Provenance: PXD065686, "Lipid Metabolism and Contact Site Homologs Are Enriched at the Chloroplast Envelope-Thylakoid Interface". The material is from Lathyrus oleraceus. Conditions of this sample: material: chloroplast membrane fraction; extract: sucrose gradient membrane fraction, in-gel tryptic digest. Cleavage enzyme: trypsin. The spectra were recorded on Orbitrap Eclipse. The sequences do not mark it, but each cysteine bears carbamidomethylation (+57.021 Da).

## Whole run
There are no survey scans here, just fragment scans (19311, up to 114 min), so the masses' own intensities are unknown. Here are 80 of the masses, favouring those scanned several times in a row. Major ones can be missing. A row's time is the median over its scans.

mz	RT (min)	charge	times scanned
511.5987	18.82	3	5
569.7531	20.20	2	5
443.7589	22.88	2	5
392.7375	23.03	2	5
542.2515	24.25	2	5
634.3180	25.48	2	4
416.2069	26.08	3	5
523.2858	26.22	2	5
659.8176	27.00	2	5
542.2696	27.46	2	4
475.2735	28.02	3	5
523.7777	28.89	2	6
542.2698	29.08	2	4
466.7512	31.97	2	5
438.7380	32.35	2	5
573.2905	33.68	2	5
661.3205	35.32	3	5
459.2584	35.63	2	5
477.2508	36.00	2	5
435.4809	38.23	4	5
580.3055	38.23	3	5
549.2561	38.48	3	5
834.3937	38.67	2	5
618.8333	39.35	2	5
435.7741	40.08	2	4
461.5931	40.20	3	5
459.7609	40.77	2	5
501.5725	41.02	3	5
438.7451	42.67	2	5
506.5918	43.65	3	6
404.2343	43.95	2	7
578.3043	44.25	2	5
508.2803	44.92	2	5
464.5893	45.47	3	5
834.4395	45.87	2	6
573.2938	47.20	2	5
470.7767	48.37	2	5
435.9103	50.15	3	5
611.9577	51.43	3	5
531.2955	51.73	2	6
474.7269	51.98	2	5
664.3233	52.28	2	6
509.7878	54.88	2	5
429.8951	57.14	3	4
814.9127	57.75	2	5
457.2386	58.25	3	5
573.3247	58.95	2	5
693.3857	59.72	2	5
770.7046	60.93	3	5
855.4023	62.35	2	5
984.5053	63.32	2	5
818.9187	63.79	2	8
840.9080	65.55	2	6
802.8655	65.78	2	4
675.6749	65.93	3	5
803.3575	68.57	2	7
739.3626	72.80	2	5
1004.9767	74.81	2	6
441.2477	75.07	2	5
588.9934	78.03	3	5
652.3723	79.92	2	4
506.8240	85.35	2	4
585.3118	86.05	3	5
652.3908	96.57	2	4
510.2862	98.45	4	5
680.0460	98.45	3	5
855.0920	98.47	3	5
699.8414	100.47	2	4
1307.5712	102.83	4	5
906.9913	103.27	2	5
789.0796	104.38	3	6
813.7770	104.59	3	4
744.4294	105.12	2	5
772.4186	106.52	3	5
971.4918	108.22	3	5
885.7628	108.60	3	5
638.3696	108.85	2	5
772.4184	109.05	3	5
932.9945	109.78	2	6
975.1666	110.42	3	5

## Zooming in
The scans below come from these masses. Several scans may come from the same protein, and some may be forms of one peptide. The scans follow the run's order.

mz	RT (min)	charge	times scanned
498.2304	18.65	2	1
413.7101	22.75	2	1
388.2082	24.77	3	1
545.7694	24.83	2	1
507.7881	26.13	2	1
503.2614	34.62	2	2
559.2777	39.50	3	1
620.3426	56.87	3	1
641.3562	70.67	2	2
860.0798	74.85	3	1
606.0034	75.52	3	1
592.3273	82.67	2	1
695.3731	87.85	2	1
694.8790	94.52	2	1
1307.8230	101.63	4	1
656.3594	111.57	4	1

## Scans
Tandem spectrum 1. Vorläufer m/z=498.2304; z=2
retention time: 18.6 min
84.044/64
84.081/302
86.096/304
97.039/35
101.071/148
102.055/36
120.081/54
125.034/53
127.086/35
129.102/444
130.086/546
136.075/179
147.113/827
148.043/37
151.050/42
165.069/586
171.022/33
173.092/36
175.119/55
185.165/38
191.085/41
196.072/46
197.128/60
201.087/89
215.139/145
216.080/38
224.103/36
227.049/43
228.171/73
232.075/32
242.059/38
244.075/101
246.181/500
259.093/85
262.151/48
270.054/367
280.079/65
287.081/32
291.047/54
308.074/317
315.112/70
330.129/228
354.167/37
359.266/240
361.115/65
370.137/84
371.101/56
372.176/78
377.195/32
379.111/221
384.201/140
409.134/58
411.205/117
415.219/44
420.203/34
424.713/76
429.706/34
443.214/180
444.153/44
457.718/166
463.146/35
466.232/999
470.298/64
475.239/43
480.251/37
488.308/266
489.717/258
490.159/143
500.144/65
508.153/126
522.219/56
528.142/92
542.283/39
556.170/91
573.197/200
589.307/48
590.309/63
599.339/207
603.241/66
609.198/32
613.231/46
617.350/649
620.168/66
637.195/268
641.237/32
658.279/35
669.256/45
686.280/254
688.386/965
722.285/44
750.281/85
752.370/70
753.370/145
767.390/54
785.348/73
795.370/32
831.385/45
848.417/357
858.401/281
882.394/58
Putative IDs:
* M(ox)CAEEIVK [99%]
Source protein: Geranylgeranyl diphosphate reductase, chloroplastic (KIW84_041657, A0A9D4XD85)
Fragment ions: 84.044: immonium E-18 | 84.081: immonium K-17 | 86.096: immonium L/I | 102.055: immonium E | 129.102: y1-18 | 130.086: y1-17 | 147.113: y1 | 173.092: internal-AE-28 | 201.087: internal-AE | 228.171: y2-18 | 232.075: internal-CA | 244.075: b2-64 | 246.181: y2 | 259.093: internal-EE | 280.079: a2 | 308.074: b2 | 315.112: b3-64 | 330.129: internal-AEE | 354.167: internal-EEI-18 | 359.266: y3 | 361.115: internal-CAE | 372.176: internal-EEI | 379.111: b3 | 424.713: y7^2+ | 443.214: internal-AEEI | 444.153: b4-64 | 466.232: precursor-64^2+ | 470.298: y4-18 | 488.308: y4 | 489.717: precursor-17^2+ | 490.159: internal-CAEE | 508.153: b4 | 573.197: b5-64 | 599.339: y5-18 | 609.198: a5 | 617.350: y5 | 637.195: b5 | 686.280: b6-64 | 688.386: y6 | 722.285: a6 | 750.281: b6 | 785.348: b7-64 | 831.385: y7-17 | 848.417: y7

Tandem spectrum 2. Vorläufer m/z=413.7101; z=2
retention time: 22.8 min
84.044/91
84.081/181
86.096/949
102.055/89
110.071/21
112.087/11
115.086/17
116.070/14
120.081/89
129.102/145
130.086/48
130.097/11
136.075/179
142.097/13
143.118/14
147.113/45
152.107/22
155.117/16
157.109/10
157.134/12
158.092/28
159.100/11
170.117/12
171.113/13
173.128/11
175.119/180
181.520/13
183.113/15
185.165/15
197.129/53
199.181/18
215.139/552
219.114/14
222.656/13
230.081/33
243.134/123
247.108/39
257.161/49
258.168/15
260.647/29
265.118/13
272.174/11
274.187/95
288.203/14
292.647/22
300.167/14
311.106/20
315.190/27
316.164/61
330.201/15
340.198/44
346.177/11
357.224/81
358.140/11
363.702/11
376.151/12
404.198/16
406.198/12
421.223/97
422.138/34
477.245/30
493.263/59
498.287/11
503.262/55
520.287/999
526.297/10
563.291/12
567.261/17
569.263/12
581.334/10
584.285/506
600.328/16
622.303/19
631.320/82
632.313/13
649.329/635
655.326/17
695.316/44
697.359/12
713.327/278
Putative IDs: no peptide assigned

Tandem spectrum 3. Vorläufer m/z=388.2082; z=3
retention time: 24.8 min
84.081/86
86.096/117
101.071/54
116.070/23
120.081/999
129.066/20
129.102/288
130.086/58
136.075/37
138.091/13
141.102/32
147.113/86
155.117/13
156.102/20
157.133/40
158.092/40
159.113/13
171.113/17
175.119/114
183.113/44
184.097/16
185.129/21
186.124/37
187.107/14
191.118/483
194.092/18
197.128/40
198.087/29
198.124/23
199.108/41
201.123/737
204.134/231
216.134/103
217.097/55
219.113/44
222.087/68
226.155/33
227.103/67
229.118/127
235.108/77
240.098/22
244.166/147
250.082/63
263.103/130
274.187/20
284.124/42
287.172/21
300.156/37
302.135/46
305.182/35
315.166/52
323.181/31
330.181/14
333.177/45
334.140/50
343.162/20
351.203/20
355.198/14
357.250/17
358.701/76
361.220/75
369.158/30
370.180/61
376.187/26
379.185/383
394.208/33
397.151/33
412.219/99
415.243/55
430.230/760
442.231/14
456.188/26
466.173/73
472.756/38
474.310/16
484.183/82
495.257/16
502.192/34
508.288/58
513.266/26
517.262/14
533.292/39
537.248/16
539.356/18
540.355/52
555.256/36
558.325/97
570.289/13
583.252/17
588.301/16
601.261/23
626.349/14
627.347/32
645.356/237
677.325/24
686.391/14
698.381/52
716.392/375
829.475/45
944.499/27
Putative IDs:
* AFDLASKPEGK [99%]
Source protein: NAD(P)-binding domain-containing protein (KIW84_034442, A0A9D4Y402)
Fragment ions: 84.081: immonium K-17 | 86.096: immonium L/I | 120.081: immonium F | 129.102: y1-18 | 130.086: y1-17 | 147.113: y1 | 157.133: internal-LA-28 | 185.129: internal-LA | 186.124: y2-18 | 187.107: y2-17 | 191.118: a2 | 198.124: internal-SK-18 | 199.108: internal-PE-28 | 201.123: internal-DL-28 | 204.134: y2 | 216.134: internal-SK | 219.113: b2 | 226.155: internal-KP | 227.103: internal-PE | 229.118: internal-DL | 235.108: internal-FD-28 | 263.103: internal-FD | 284.124: internal-PEG | 287.172: internal-ASK | 300.156: internal-DLA | 315.166: y3-18 | 323.181: y6^2+ | 333.177: y3 | 334.140: b3 | 355.198: internal-KPE | 358.701: y7^2+ | 376.187: internal-FDL | 412.219: y4-18 | 415.243: y8^2+ | 430.230: y4 | 442.231: internal-SKPE | 472.756: y9^2+ | 558.325: y5 | 627.347: y6-18 | 645.356: y6 | 698.381: y7-18 | 716.392: y7 | 829.475: y8 | 944.499: y9

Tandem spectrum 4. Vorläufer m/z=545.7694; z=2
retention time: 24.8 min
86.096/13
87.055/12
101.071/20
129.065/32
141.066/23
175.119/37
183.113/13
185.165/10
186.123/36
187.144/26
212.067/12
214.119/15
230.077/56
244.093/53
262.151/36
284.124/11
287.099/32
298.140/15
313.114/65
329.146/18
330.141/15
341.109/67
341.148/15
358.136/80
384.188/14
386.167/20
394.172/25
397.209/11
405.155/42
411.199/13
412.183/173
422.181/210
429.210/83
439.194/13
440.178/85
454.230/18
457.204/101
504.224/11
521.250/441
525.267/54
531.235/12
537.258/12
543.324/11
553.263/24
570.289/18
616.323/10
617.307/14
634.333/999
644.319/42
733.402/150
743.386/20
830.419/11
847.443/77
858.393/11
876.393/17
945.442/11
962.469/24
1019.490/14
Putative IDs:
* AGDNVLVCSR [99%]
Source protein: chlorophyll(ide) b reductase (KIW84_044602, A0A9D5AQL5)
Fragment ions: 86.096: immonium L/I | 87.055: immonium N | 101.071: a2 | 129.065: b2 | 175.119: y1 | 186.123: internal-NV-28 | 214.119: internal-NV | 230.077: internal-DN | 244.093: b3 | 262.151: y2 | 287.099: internal-GDN | 329.146: internal-DNV | 330.141: a4 | 341.109: b4-17 | 358.136: b4 | 386.167: internal-GDNV | 405.155: y3-17 | 422.181: y3 | 429.210: a5 | 439.194: b5-18 | 440.178: b5-17 | 457.204: b5 | 504.224: y4-17 | 521.250: y4 | 537.258: precursor-17^2+ | 553.263: b6-17 | 570.289: b6 | 616.323: y5-18 | 617.307: y5-17 | 634.333: y5 | 733.402: y6 | 830.419: y7-17 | 847.443: y7 | 945.442: y8-17 | 962.469: y8 | 1019.490: y9

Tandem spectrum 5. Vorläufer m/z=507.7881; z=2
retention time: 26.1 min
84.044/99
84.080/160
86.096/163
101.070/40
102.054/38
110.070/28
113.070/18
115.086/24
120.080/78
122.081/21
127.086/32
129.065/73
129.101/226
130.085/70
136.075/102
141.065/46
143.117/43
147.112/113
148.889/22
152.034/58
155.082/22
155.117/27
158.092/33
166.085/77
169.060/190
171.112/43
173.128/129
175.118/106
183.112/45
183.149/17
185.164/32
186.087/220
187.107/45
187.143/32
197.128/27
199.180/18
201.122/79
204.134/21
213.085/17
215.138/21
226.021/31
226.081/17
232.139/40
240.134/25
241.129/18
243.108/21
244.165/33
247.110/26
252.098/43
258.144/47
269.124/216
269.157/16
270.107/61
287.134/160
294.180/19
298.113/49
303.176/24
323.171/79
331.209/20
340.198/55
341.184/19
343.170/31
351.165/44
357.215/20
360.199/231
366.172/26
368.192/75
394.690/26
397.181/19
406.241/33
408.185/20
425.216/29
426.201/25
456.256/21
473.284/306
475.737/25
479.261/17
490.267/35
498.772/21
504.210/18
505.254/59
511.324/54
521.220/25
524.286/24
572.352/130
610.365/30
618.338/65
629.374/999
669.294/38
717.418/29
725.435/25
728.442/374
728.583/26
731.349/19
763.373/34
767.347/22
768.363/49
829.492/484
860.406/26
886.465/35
Putative IDs:
* GQTVGVIGAGR [99%]
Source protein: glycerate dehydrogenase (KIW84_066233, A0A9D4WGE1)
Fragment ions: 84.044: immonium Q-17 | 86.096: immonium L/I | 101.070: immonium Q | 129.065: internal-GA | 143.117: internal-IG-28 | 158.092: a2 | 169.060: b2-17 | 171.112: internal-IG | 173.128: internal-TV-28 | 175.118: y1 | 183.112: internal-TV-18 | 186.087: b2 | 201.122: internal-TV | 232.139: y2 | 240.134: internal-TVG-18 | 258.144: internal-TVG | 269.124: b3-18 | 270.107: b3-17 | 287.134: b3 | 303.176: y3 | 343.170: y4-17 | 357.215: internal-TVGV | 360.199: y4 | 368.192: b4-18 | 406.241: y9-18^2+ | 425.216: b5-18 | 426.201: b5-17 | 456.256: y5-17 | 473.284: y5 | 524.286: b6-18 | 572.352: y6 | 629.374: y7 | 728.442: y8 | 829.492: y9

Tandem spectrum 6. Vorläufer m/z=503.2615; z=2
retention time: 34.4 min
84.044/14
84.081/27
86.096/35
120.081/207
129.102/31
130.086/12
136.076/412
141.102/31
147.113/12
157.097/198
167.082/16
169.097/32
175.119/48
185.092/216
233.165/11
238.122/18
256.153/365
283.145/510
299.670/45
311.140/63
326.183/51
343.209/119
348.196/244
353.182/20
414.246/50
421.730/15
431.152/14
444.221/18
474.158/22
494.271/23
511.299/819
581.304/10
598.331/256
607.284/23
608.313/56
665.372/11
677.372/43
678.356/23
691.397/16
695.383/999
Putative IDs:
* YFPSPAPAR [99%]
Source protein: Uncharacterized protein (KIW84_054967, A0A9D5AJ66)
Fragment ions: 120.081: immonium F | 136.076: immonium Y | 141.102: internal-PA-28 | 157.097: internal-PS-28 | 167.082: internal-PS-18 | 169.097: internal-PA | 175.119: y1 | 185.092: internal-PS | 256.153: y5^2+ | 283.145: a2 | 299.670: y6^2+ | 311.140: b2 | 326.183: y3-17 | 343.209: y3 | 348.196: y7^2+ | 353.182: internal-PSPA | 414.246: y4 | 421.730: y8^2+ | 494.271: y5-17 | 511.299: y5 | 581.304: y6-17 | 598.331: y6 | 677.372: y7-18 | 678.356: y7-17 | 695.383: y7

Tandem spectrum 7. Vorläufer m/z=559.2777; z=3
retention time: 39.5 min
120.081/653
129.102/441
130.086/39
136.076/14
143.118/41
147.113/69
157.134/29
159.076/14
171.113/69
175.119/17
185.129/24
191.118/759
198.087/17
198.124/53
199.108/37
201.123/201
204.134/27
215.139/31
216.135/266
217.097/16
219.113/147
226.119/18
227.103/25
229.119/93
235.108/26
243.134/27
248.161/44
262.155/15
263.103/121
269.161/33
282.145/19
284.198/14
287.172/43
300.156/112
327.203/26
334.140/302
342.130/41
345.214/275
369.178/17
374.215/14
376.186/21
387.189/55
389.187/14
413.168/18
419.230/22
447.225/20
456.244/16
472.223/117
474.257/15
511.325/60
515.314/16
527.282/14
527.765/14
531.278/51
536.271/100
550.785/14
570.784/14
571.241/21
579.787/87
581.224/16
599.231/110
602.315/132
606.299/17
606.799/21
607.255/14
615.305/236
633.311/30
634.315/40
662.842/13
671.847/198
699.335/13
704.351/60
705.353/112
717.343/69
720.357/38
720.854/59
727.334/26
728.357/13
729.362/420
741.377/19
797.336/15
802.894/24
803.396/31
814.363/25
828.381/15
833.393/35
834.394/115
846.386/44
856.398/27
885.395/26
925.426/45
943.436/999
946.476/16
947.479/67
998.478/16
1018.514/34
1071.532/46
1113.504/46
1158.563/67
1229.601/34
Putative IDs:
* AFDLASKPEDAGEPTK [99%]
Source protein: a variant or close relative of NAD(P)-binding domain-containing protein (KIW84_034442, A0A9D4Y402)
Fragment ions: 120.081: immonium F | 129.102: y1-18 | 130.086: y1-17 | 147.113: y1 | 157.134: internal-LA-28 | 159.076: internal-AS | 185.129: internal-LA | 191.118: a2 | 198.124: internal-SK-18 | 199.108: internal-PT | 216.135: internal-SK | 219.113: b2 | 227.103: internal-PE | 229.119: y4-17^2+ | 235.108: internal-FD-28 | 248.161: y2 | 263.103: internal-FD | 269.161: internal-ASK-18 | 287.172: internal-ASK | 300.156: internal-DLA | 327.203: y3-18 | 334.140: b3 | 342.130: internal-PED | 345.214: y3 | 376.186: internal-FDL | 387.189: internal-DLAS | 413.168: internal-PEDA | 419.230: a4 | 447.225: b4 | 456.244: y4-18 | 472.223: y9^2+ | 474.257: y4 | 531.278: y5 | 536.271: y10^2+ | 570.784: y11-18^2+ | 579.787: y11^2+ | 599.231: internal-PEDAGE | 602.315: y6 | 606.299: y12-18^2+ | 606.799: y12-18^2+ isotope | 615.305: y12^2+ | 662.842: y13-18^2+ | 671.847: y13^2+ | 699.335: y7-18 | 717.343: y7 | 720.357: y14-18^2+ | 720.854: y14-17^2+ | 729.362: y14^2+ | 802.894: y15^2+ | 803.396: y15^2+ isotope | 828.381: y8-18 | 846.386: y8 | 925.426: y9-18 | 943.436: y9 | 1071.532: y10 | 1158.563: y11 | 1229.601: y12
Probably co-isolated: VALEACVQAR/2 at m/z 558.80, with 171.113: b2 | 175.119: y1 | 284.198: b3 | 374.215: y3 | 633.311: y5 | 704.351: y6 | 833.393: y7 | 946.476: y8

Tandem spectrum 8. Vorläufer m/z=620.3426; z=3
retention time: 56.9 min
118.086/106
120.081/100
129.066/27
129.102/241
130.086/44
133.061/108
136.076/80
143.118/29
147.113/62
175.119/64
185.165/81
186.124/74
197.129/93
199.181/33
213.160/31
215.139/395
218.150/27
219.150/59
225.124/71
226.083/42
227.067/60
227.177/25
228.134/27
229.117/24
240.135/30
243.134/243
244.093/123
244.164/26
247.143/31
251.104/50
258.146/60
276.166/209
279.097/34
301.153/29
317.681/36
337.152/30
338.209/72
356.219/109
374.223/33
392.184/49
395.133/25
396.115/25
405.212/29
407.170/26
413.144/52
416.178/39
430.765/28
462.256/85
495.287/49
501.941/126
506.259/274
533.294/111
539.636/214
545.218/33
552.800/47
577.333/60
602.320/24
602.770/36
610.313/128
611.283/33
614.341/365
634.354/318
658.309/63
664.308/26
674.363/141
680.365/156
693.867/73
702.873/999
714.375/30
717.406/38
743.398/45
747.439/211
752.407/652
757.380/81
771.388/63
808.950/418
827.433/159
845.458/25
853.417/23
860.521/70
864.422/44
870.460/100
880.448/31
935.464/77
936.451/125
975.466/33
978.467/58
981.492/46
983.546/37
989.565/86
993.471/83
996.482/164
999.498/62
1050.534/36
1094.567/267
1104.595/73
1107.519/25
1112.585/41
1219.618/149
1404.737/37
Putative IDs:
* ELLVGKDDELLKTETR [99%]
Source protein: NAD(P)-binding domain-containing protein (KIW84_034442, A0A9D4Y402)
Fragment ions: 175.119: y1 | 185.165: internal-LV-28 | 186.124: internal-GK | 199.181: internal-LL-28 | 213.160: internal-LV | 215.139: a2 | 225.124: b2-18 | 227.177: internal-LL | 243.134: b2 | 276.166: y2 | 301.153: internal-GKD | 317.681: y5^2+ | 338.209: b3-18 | 356.219: b3 | 374.223: y6^2+ | 405.212: y3 | 416.178: internal-GKDD | 430.765: y7^2+ | 495.287: y8^2+ | 501.941: y13^3+ | 506.259: y4 | 539.636: y14^3+ | 552.800: y9^2+ | 577.333: y15^3+ | 610.313: y10^2+ | 614.341: precursor-18^3+ | 634.354: y5 | 674.363: y11^2+ | 693.867: y12-18^2+ | 702.873: y12^2+ | 743.398: y13-18^2+ | 747.439: y6 | 752.407: y13^2+ | 808.950: y14^2+ | 860.521: y7 | 870.460: b8 | 981.492: b9-18 | 989.565: y8 | 999.498: b9 | 1094.567: b10-18 | 1104.595: y9 | 1112.585: b10 | 1219.618: y10 | 1404.737: y12

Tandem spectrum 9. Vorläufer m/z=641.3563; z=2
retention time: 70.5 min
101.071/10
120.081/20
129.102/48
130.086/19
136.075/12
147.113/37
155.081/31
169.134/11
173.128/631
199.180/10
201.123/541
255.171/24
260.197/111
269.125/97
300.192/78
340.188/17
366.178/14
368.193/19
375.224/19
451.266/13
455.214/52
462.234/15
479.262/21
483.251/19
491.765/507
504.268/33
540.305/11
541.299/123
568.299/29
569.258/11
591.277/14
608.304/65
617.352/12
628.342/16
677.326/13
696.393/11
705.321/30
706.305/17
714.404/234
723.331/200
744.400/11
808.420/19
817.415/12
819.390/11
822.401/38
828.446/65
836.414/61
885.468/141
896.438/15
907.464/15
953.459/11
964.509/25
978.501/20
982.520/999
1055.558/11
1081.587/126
Putative IDs:
* TVVPGNPLEDIK [99%]
Source protein: Geranylgeranyl diphosphate reductase, chloroplastic (KIW84_041657, A0A9D4XD85)
Fragment ions: 129.102: y1-18 | 130.086: y1-17 | 147.113: y1 | 155.081: internal-PG | 173.128: a2 | 201.123: b2 | 260.197: y2 | 269.125: internal-PGN | 300.192: b3 | 340.188: internal-PLE | 366.178: internal-PGNP | 368.193: internal-VPGN | 375.224: y3 | 455.214: internal-PLED | 479.262: internal-PGNPL | 483.251: y9-17^2+ | 491.765: y9^2+ | 504.268: y4 | 541.299: y10^2+ | 568.299: internal-PLEDI | 608.304: internal-PGNPLE | 617.352: y5 | 696.393: y6-18 | 714.404: y6 | 828.446: y7 | 885.468: y8 | 964.509: y9-18 | 982.520: y9 | 1081.587: y10

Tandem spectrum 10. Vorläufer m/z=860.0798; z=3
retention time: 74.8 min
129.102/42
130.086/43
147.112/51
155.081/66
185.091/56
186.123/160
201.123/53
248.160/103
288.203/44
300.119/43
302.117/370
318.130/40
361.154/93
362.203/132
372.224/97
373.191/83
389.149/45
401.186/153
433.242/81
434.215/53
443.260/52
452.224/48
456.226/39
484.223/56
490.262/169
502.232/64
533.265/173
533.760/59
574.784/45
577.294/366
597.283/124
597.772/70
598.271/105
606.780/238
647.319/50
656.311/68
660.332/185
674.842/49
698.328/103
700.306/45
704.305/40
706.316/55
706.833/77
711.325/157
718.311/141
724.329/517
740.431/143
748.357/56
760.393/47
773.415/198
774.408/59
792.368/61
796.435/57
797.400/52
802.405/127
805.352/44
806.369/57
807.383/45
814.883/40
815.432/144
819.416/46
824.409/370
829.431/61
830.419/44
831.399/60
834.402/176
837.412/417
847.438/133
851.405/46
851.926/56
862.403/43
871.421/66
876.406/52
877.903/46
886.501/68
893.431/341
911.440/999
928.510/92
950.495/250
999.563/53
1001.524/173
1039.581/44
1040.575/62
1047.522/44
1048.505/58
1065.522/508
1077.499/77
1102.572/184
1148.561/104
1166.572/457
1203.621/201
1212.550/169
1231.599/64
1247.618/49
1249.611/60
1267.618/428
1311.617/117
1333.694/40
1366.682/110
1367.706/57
Putative IDs:
* NVM(diox)VHNLSPGMVTTDLLM(ox)SGANTK [40%]
* NVMVHNLSPGM(diox)VTTDLLM(ox)SGANTK [40%]
Too few site-determining ions to place the modification firmly.
Source protein: chlorophyll(ide) b reductase (KIW84_044602, A0A9D5AQL5)
Fragment ions (top candidate): 129.102: y1-18 | 130.086: y1-17 | 147.112: y1 | 155.081: internal-PG | 185.091: internal-SP | 186.123: a2 | 201.123: internal-LS | 248.160: y2 | 300.119: internal-TTD-18 | 318.130: internal-TTD | 362.203: y3 | 433.242: y4 | 452.224: internal-HNLS | 490.262: y5 | 533.265: y10^2+ | 574.784: y11-18^2+ | 577.294: y6 | 597.772: b11-18^2+ | 598.271: b11-17^2+ | 606.780: b11^2+ | 656.311: b12^2+ | 660.332: y7-64 | 674.842: y13-18^2+ | 698.328: b13-17^2+ | 706.316: y7-18 | 706.833: b13^2+ | 724.329: y7 | 748.357: b14-18^2+ | 773.415: y8-64 | 837.412: y8 | 862.403: b16-18^2+ | 871.421: b16^2+ | 886.501: y9-64 | 950.495: y9 | 1001.524: y10-64 | 1047.522: y10-18 | 1048.505: y10-17 | 1065.522: y10 | 1102.572: y11-64 | 1148.561: y11-18 | 1166.572: y11 | 1203.621: y12-64 | 1212.550: b11 | 1249.611: y12-18 | 1267.618: y12 | 1311.617: b12 | 1366.682: y13

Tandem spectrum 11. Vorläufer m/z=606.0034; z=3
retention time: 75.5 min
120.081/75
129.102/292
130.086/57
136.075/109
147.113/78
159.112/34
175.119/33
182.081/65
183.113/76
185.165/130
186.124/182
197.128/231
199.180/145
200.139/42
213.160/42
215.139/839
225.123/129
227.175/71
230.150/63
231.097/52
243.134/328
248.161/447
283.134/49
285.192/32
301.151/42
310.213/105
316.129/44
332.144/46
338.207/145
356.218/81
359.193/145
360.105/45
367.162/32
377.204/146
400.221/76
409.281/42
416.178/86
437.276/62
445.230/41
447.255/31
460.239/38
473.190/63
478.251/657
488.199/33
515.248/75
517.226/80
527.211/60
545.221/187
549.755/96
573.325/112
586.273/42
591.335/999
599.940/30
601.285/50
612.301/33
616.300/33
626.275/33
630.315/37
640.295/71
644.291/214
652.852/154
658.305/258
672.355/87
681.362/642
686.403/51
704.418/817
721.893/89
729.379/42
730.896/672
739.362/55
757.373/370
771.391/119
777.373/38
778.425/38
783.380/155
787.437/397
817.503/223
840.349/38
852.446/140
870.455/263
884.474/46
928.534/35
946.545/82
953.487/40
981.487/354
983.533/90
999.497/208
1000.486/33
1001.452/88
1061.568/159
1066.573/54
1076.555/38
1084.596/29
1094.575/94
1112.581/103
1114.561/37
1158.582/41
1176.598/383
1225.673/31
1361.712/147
Putative IDs:
* ELIVGKDDELLLTETK [99%]
Source protein: a variant or close relative of NAD(P)-binding domain-containing protein (KIW84_034442, A0A9D4Y402)
Fragment ions: 129.102: y1-18 | 130.086: y1-17 | 147.113: y1 | 185.165: internal-IV-28 | 186.124: internal-GK | 199.180: internal-LI-28 | 213.160: internal-IV | 215.139: a2 | 225.123: b2-18 | 227.175: internal-LI | 230.150: y2-18 | 231.097: internal-TE | 243.134: b2 | 248.161: y2 | 285.192: internal-VGK | 301.151: internal-GKD | 332.144: internal-TET | 338.207: b3-18 | 356.218: b3 | 359.193: y3-18 | 360.105: internal-DDE | 377.204: y3 | 400.221: internal-VGKD | 416.178: internal-GKDD | 437.276: b4-18 | 445.230: internal-LTET | 460.239: y4-18 | 473.190: internal-DDEL | 478.251: y4 | 488.199: internal-KDDE | 573.325: y5-18 | 591.335: y5 | 652.852: y11^2+ | 672.355: y12-18^2+ | 681.362: y12^2+ | 686.403: y6-18 | 704.418: y6 | 721.893: y13-18^2+ | 730.896: y13^2+ | 778.425: y14-18^2+ | 787.437: y14^2+ | 817.503: y7 | 852.446: b8-18 | 870.455: b8 | 928.534: y8-18 | 946.545: y8 | 981.487: b9-18 | 999.497: b9 | 1061.568: y9 | 1094.575: b10-18 | 1112.581: b10 | 1158.582: y10-18 | 1176.598: y10 | 1225.673: b11 | 1361.712: y12

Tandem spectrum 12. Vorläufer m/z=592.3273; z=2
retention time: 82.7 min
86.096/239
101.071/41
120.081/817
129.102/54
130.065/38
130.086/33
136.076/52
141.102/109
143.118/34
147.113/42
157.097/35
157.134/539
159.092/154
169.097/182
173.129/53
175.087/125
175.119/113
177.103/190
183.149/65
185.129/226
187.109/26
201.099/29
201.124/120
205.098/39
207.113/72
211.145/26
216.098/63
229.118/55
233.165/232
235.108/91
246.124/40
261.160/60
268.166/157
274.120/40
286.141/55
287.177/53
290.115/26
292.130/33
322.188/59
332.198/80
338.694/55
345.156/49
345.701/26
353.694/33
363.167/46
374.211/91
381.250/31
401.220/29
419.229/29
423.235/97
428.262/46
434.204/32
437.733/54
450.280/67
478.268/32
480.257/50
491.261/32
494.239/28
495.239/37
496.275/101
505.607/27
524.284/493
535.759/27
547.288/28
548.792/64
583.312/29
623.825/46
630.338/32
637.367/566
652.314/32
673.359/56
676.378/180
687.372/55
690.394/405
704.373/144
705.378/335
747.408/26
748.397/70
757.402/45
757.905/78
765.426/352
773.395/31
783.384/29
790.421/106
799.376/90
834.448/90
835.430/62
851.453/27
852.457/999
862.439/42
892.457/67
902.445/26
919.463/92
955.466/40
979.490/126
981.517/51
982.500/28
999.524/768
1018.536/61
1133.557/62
Putative IDs:
* ALFSQITTRF [99%]
Source protein: NAD(P)-binding domain-containing protein (KIW84_034442, A0A9D4Y402)
Fragment ions: 86.096: immonium L/I | 101.071: immonium Q | 120.081: immonium F | 157.134: a2 | 185.129: b2 | 207.113: internal-FS-28 | 216.098: internal-SQ | 235.108: internal-FS | 322.188: y2 | 332.198: b3 | 345.156: internal-FSQ-18 | 363.167: internal-FSQ | 374.211: y6-18^2+ | 401.220: b4-18 | 419.229: b4 | 423.235: y3 | 491.261: y8-18^2+ | 524.284: y4 | 547.288: b5 | 637.367: y5 | 748.397: y6-17 | 765.426: y6 | 834.448: y7-18 | 835.430: y7-17 | 852.457: y7 | 981.517: y8-18 | 982.500: y8-17 | 999.524: y8
Probably co-isolated: IFPAVLDVENPEFKR/3 at m/z 591.99, with 175.119: y1 | 261.160: b2 | 450.280: y3 | 676.378: y5 | 790.421: y6 | 919.463: y7 | 1018.536: y8 | 1133.557: y9

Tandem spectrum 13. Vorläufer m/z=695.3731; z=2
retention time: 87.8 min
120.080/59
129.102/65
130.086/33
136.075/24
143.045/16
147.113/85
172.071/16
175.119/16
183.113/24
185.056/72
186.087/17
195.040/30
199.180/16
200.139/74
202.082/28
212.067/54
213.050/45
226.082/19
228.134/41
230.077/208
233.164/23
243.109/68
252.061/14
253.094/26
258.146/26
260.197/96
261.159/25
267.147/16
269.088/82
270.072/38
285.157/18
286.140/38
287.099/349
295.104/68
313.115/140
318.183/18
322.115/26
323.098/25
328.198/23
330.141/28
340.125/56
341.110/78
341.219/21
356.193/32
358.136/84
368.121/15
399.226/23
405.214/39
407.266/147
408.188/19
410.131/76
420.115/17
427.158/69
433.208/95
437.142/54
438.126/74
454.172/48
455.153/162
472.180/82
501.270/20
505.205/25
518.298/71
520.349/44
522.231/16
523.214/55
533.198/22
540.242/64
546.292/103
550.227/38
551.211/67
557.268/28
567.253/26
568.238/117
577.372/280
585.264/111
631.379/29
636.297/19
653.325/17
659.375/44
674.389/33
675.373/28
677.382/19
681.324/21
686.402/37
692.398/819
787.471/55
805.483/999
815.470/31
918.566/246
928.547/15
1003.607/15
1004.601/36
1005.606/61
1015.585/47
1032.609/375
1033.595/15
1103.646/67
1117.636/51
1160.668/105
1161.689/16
Putative IDs:
* DNGANIIN(deam)GLFLK [99%]
Source protein: Geranylgeranyl diphosphate reductase, chloroplastic (KIW84_041657, A0A9D4XD85)
Fragment ions: 120.080: immonium F | 129.102: y1-18 | 130.086: y1-17 | 147.113: y1 | 172.071: internal-NG | 186.087: internal-AN | 200.139: internal-NI-28 | 202.082: a2 | 212.067: b2-18 | 213.050: b2-17 | 228.134: internal-NI | 230.077: b2 | 233.164: internal-LF-28 | 243.109: internal-NGA | 260.197: y2 | 261.159: internal-LF | 269.088: b3-18 | 270.072: b3-17 | 286.140: internal-IN(deam)G | 287.099: b3 | 318.183: internal-GLF | 330.141: a4 | 340.125: b4-18 | 341.110: b4-17 | 341.219: internal-NII | 356.193: internal-GANI | 358.136: b4 | 399.226: internal-IIN(deam)G | 407.266: y3 | 433.208: internal-N(deam)GLF | 454.172: b5-18 | 455.153: b5-17 | 472.180: b5 | 520.349: y4 | 557.268: a6 | 567.253: b6-18 | 568.238: b6-17 | 577.372: y5 | 585.264: b6 | 675.373: y6-17 | 681.324: b7-17 | 692.398: y6 | 805.483: y7 | 918.566: y8 | 1015.585: y9-17 | 1032.609: y9 | 1103.646: y10 | 1160.668: y11

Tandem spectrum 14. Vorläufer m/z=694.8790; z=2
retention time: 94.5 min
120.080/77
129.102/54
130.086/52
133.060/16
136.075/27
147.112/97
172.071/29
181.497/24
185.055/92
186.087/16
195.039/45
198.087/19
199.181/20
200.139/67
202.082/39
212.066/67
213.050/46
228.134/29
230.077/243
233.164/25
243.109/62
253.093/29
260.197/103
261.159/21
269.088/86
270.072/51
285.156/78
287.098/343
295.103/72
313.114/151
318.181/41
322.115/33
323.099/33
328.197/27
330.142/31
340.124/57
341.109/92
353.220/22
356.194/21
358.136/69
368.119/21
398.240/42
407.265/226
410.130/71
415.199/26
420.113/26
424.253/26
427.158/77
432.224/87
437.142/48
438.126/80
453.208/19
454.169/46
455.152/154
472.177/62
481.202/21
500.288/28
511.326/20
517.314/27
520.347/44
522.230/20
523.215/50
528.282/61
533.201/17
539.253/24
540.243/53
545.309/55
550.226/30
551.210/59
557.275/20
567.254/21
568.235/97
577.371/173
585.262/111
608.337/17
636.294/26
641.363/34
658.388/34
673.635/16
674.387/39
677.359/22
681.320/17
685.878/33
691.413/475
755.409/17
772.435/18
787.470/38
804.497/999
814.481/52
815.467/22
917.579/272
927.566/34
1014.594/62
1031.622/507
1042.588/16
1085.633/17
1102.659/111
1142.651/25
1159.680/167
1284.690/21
Against scan 13, the neutral mass is about 0.99 Da lighter. The peaks in common include that scan's b4, b5, b6, y1, y2, y3, y4 and y5. Shifted by that mass: scan 13's y6 to 691.413, y7 to 804.497, y8 to 917.579, y9 to 1031.622, y10 to 1102.659.
Putative IDs:
* DNGANIINGLFLK [99%]
Source protein: Geranylgeranyl diphosphate reductase, chloroplastic (KIW84_041657, A0A9D4XD85)
Fragment ions: 120.080: immonium F | 129.102: y1-18 | 130.086: y1-17 | 147.112: y1 | 172.071: internal-NG | 186.087: internal-AN | 200.139: internal-NI-28 | 202.082: a2 | 212.066: b2-18 | 213.050: b2-17 | 228.134: internal-NI | 230.077: b2 | 233.164: internal-LF-28 | 243.109: internal-NGA | 260.197: y2 | 261.159: internal-LF | 269.088: b3-18 | 270.072: b3-17 | 285.156: internal-ING | 287.098: b3 | 318.181: internal-GLF | 330.142: a4 | 340.124: b4-18 | 341.109: b4-17 | 356.194: internal-GANI | 358.136: b4 | 398.240: internal-IING | 407.265: y3 | 432.224: internal-NGLF | 454.169: b5-18 | 455.152: b5-17 | 472.177: b5 | 520.347: y4 | 567.254: b6-18 | 568.235: b6-17 | 577.371: y5 | 585.262: b6 | 674.387: y6-17 | 681.320: b7-17 | 685.878: precursor-18^2+ | 691.413: y6 | 787.470: y7-17 | 804.497: y7 | 917.579: y8 | 1014.594: y9-17 | 1031.622: y9 | 1085.633: y10-17 | 1102.659: y10 | 1142.651: y11-17 | 1159.680: y11

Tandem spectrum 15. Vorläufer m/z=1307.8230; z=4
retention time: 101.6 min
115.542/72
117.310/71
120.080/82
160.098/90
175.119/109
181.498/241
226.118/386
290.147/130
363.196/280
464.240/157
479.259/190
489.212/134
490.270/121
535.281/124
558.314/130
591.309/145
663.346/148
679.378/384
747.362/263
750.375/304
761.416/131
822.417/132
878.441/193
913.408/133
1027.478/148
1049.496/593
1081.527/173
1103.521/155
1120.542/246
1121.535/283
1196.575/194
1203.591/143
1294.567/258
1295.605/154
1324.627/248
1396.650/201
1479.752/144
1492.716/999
Putative IDs: not identified

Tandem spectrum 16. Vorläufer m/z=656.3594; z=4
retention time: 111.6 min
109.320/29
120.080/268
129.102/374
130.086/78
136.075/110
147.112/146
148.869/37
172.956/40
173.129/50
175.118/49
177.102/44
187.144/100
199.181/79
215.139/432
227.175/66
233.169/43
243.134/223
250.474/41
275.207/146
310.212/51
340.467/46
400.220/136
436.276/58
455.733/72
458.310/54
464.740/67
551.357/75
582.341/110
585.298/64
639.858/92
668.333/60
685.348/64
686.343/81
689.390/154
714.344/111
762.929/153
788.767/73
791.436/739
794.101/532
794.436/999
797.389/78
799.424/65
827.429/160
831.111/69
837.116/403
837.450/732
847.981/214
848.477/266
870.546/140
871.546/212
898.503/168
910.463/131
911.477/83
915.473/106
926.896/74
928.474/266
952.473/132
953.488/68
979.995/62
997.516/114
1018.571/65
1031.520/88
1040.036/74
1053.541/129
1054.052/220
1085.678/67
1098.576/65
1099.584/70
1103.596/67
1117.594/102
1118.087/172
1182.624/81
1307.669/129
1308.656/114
Putative IDs: no confident match

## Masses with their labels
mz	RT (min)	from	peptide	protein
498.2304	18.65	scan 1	M(ox)CAEEIVK	Geranylgeranyl diphosphate reductase, chloroplastic (A0A9D4XD85)
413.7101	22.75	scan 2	unassigned	-
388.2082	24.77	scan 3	AFDLASKPEGK	NAD(P)-binding domain-containing protein (A0A9D4Y402)
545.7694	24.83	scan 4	AGDNVLVCSR	chlorophyll(ide) b reductase (A0A9D5AQL5)
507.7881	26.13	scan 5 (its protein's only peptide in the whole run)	GQTVGVIGAGR	glycerate dehydrogenase (A0A9D4WGE1) (rests on one peptide)
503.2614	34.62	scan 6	YFPSPAPAR	Uncharacterized protein (A0A9D5AJ66)
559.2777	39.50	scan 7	AFDLASKPEDAGEPTK	a variant or close relative of NAD(P)-binding domain-containing protein (A0A9D4Y402)
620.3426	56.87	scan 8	ELLVGKDDELLKTETR	NAD(P)-binding domain-containing protein (A0A9D4Y402)
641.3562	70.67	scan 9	TVVPGNPLEDIK	Geranylgeranyl diphosphate reductase, chloroplastic (A0A9D4XD85)
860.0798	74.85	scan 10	NVM(diox)VHNLSPGMVTTDLLM(ox)SGANTK (site uncertain)	chlorophyll(ide) b reductase (A0A9D5AQL5)
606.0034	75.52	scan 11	ELIVGKDDELLLTETK	a variant or close relative of NAD(P)-binding domain-containing protein (A0A9D4Y402)
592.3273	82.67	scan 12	ALFSQITTRF	NAD(P)-binding domain-containing protein (A0A9D4Y402)
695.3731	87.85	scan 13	DNGANIIN(deam)GLFLK	Geranylgeranyl diphosphate reductase, chloroplastic (A0A9D4XD85)
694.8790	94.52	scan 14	DNGANIINGLFLK	Geranylgeranyl diphosphate reductase, chloroplastic (A0A9D4XD85)
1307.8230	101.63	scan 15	unassigned	-
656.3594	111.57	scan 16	unassigned	-

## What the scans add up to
- Scans 1, 9, 13 and 14: 3 peptides of Geranylgeranyl diphosphate reductase, chloroplastic (KIW84_041657, A0A9D4XD85). These scans cover residues 155-167, 350-357 and 427-438 of its 462 residues.
- Scans 3, 7, 8, 11 and 12: 5 peptides of NAD(P)-binding domain-containing protein (KIW84_034442, A0A9D4Y402) or of its close relatives.
- Scans 4 and 10: 2 peptides of chlorophyll(ide) b reductase (KIW84_044602, A0A9D5AQL5). These scans cover residues 108-117 and 265-288 of its 355 residues.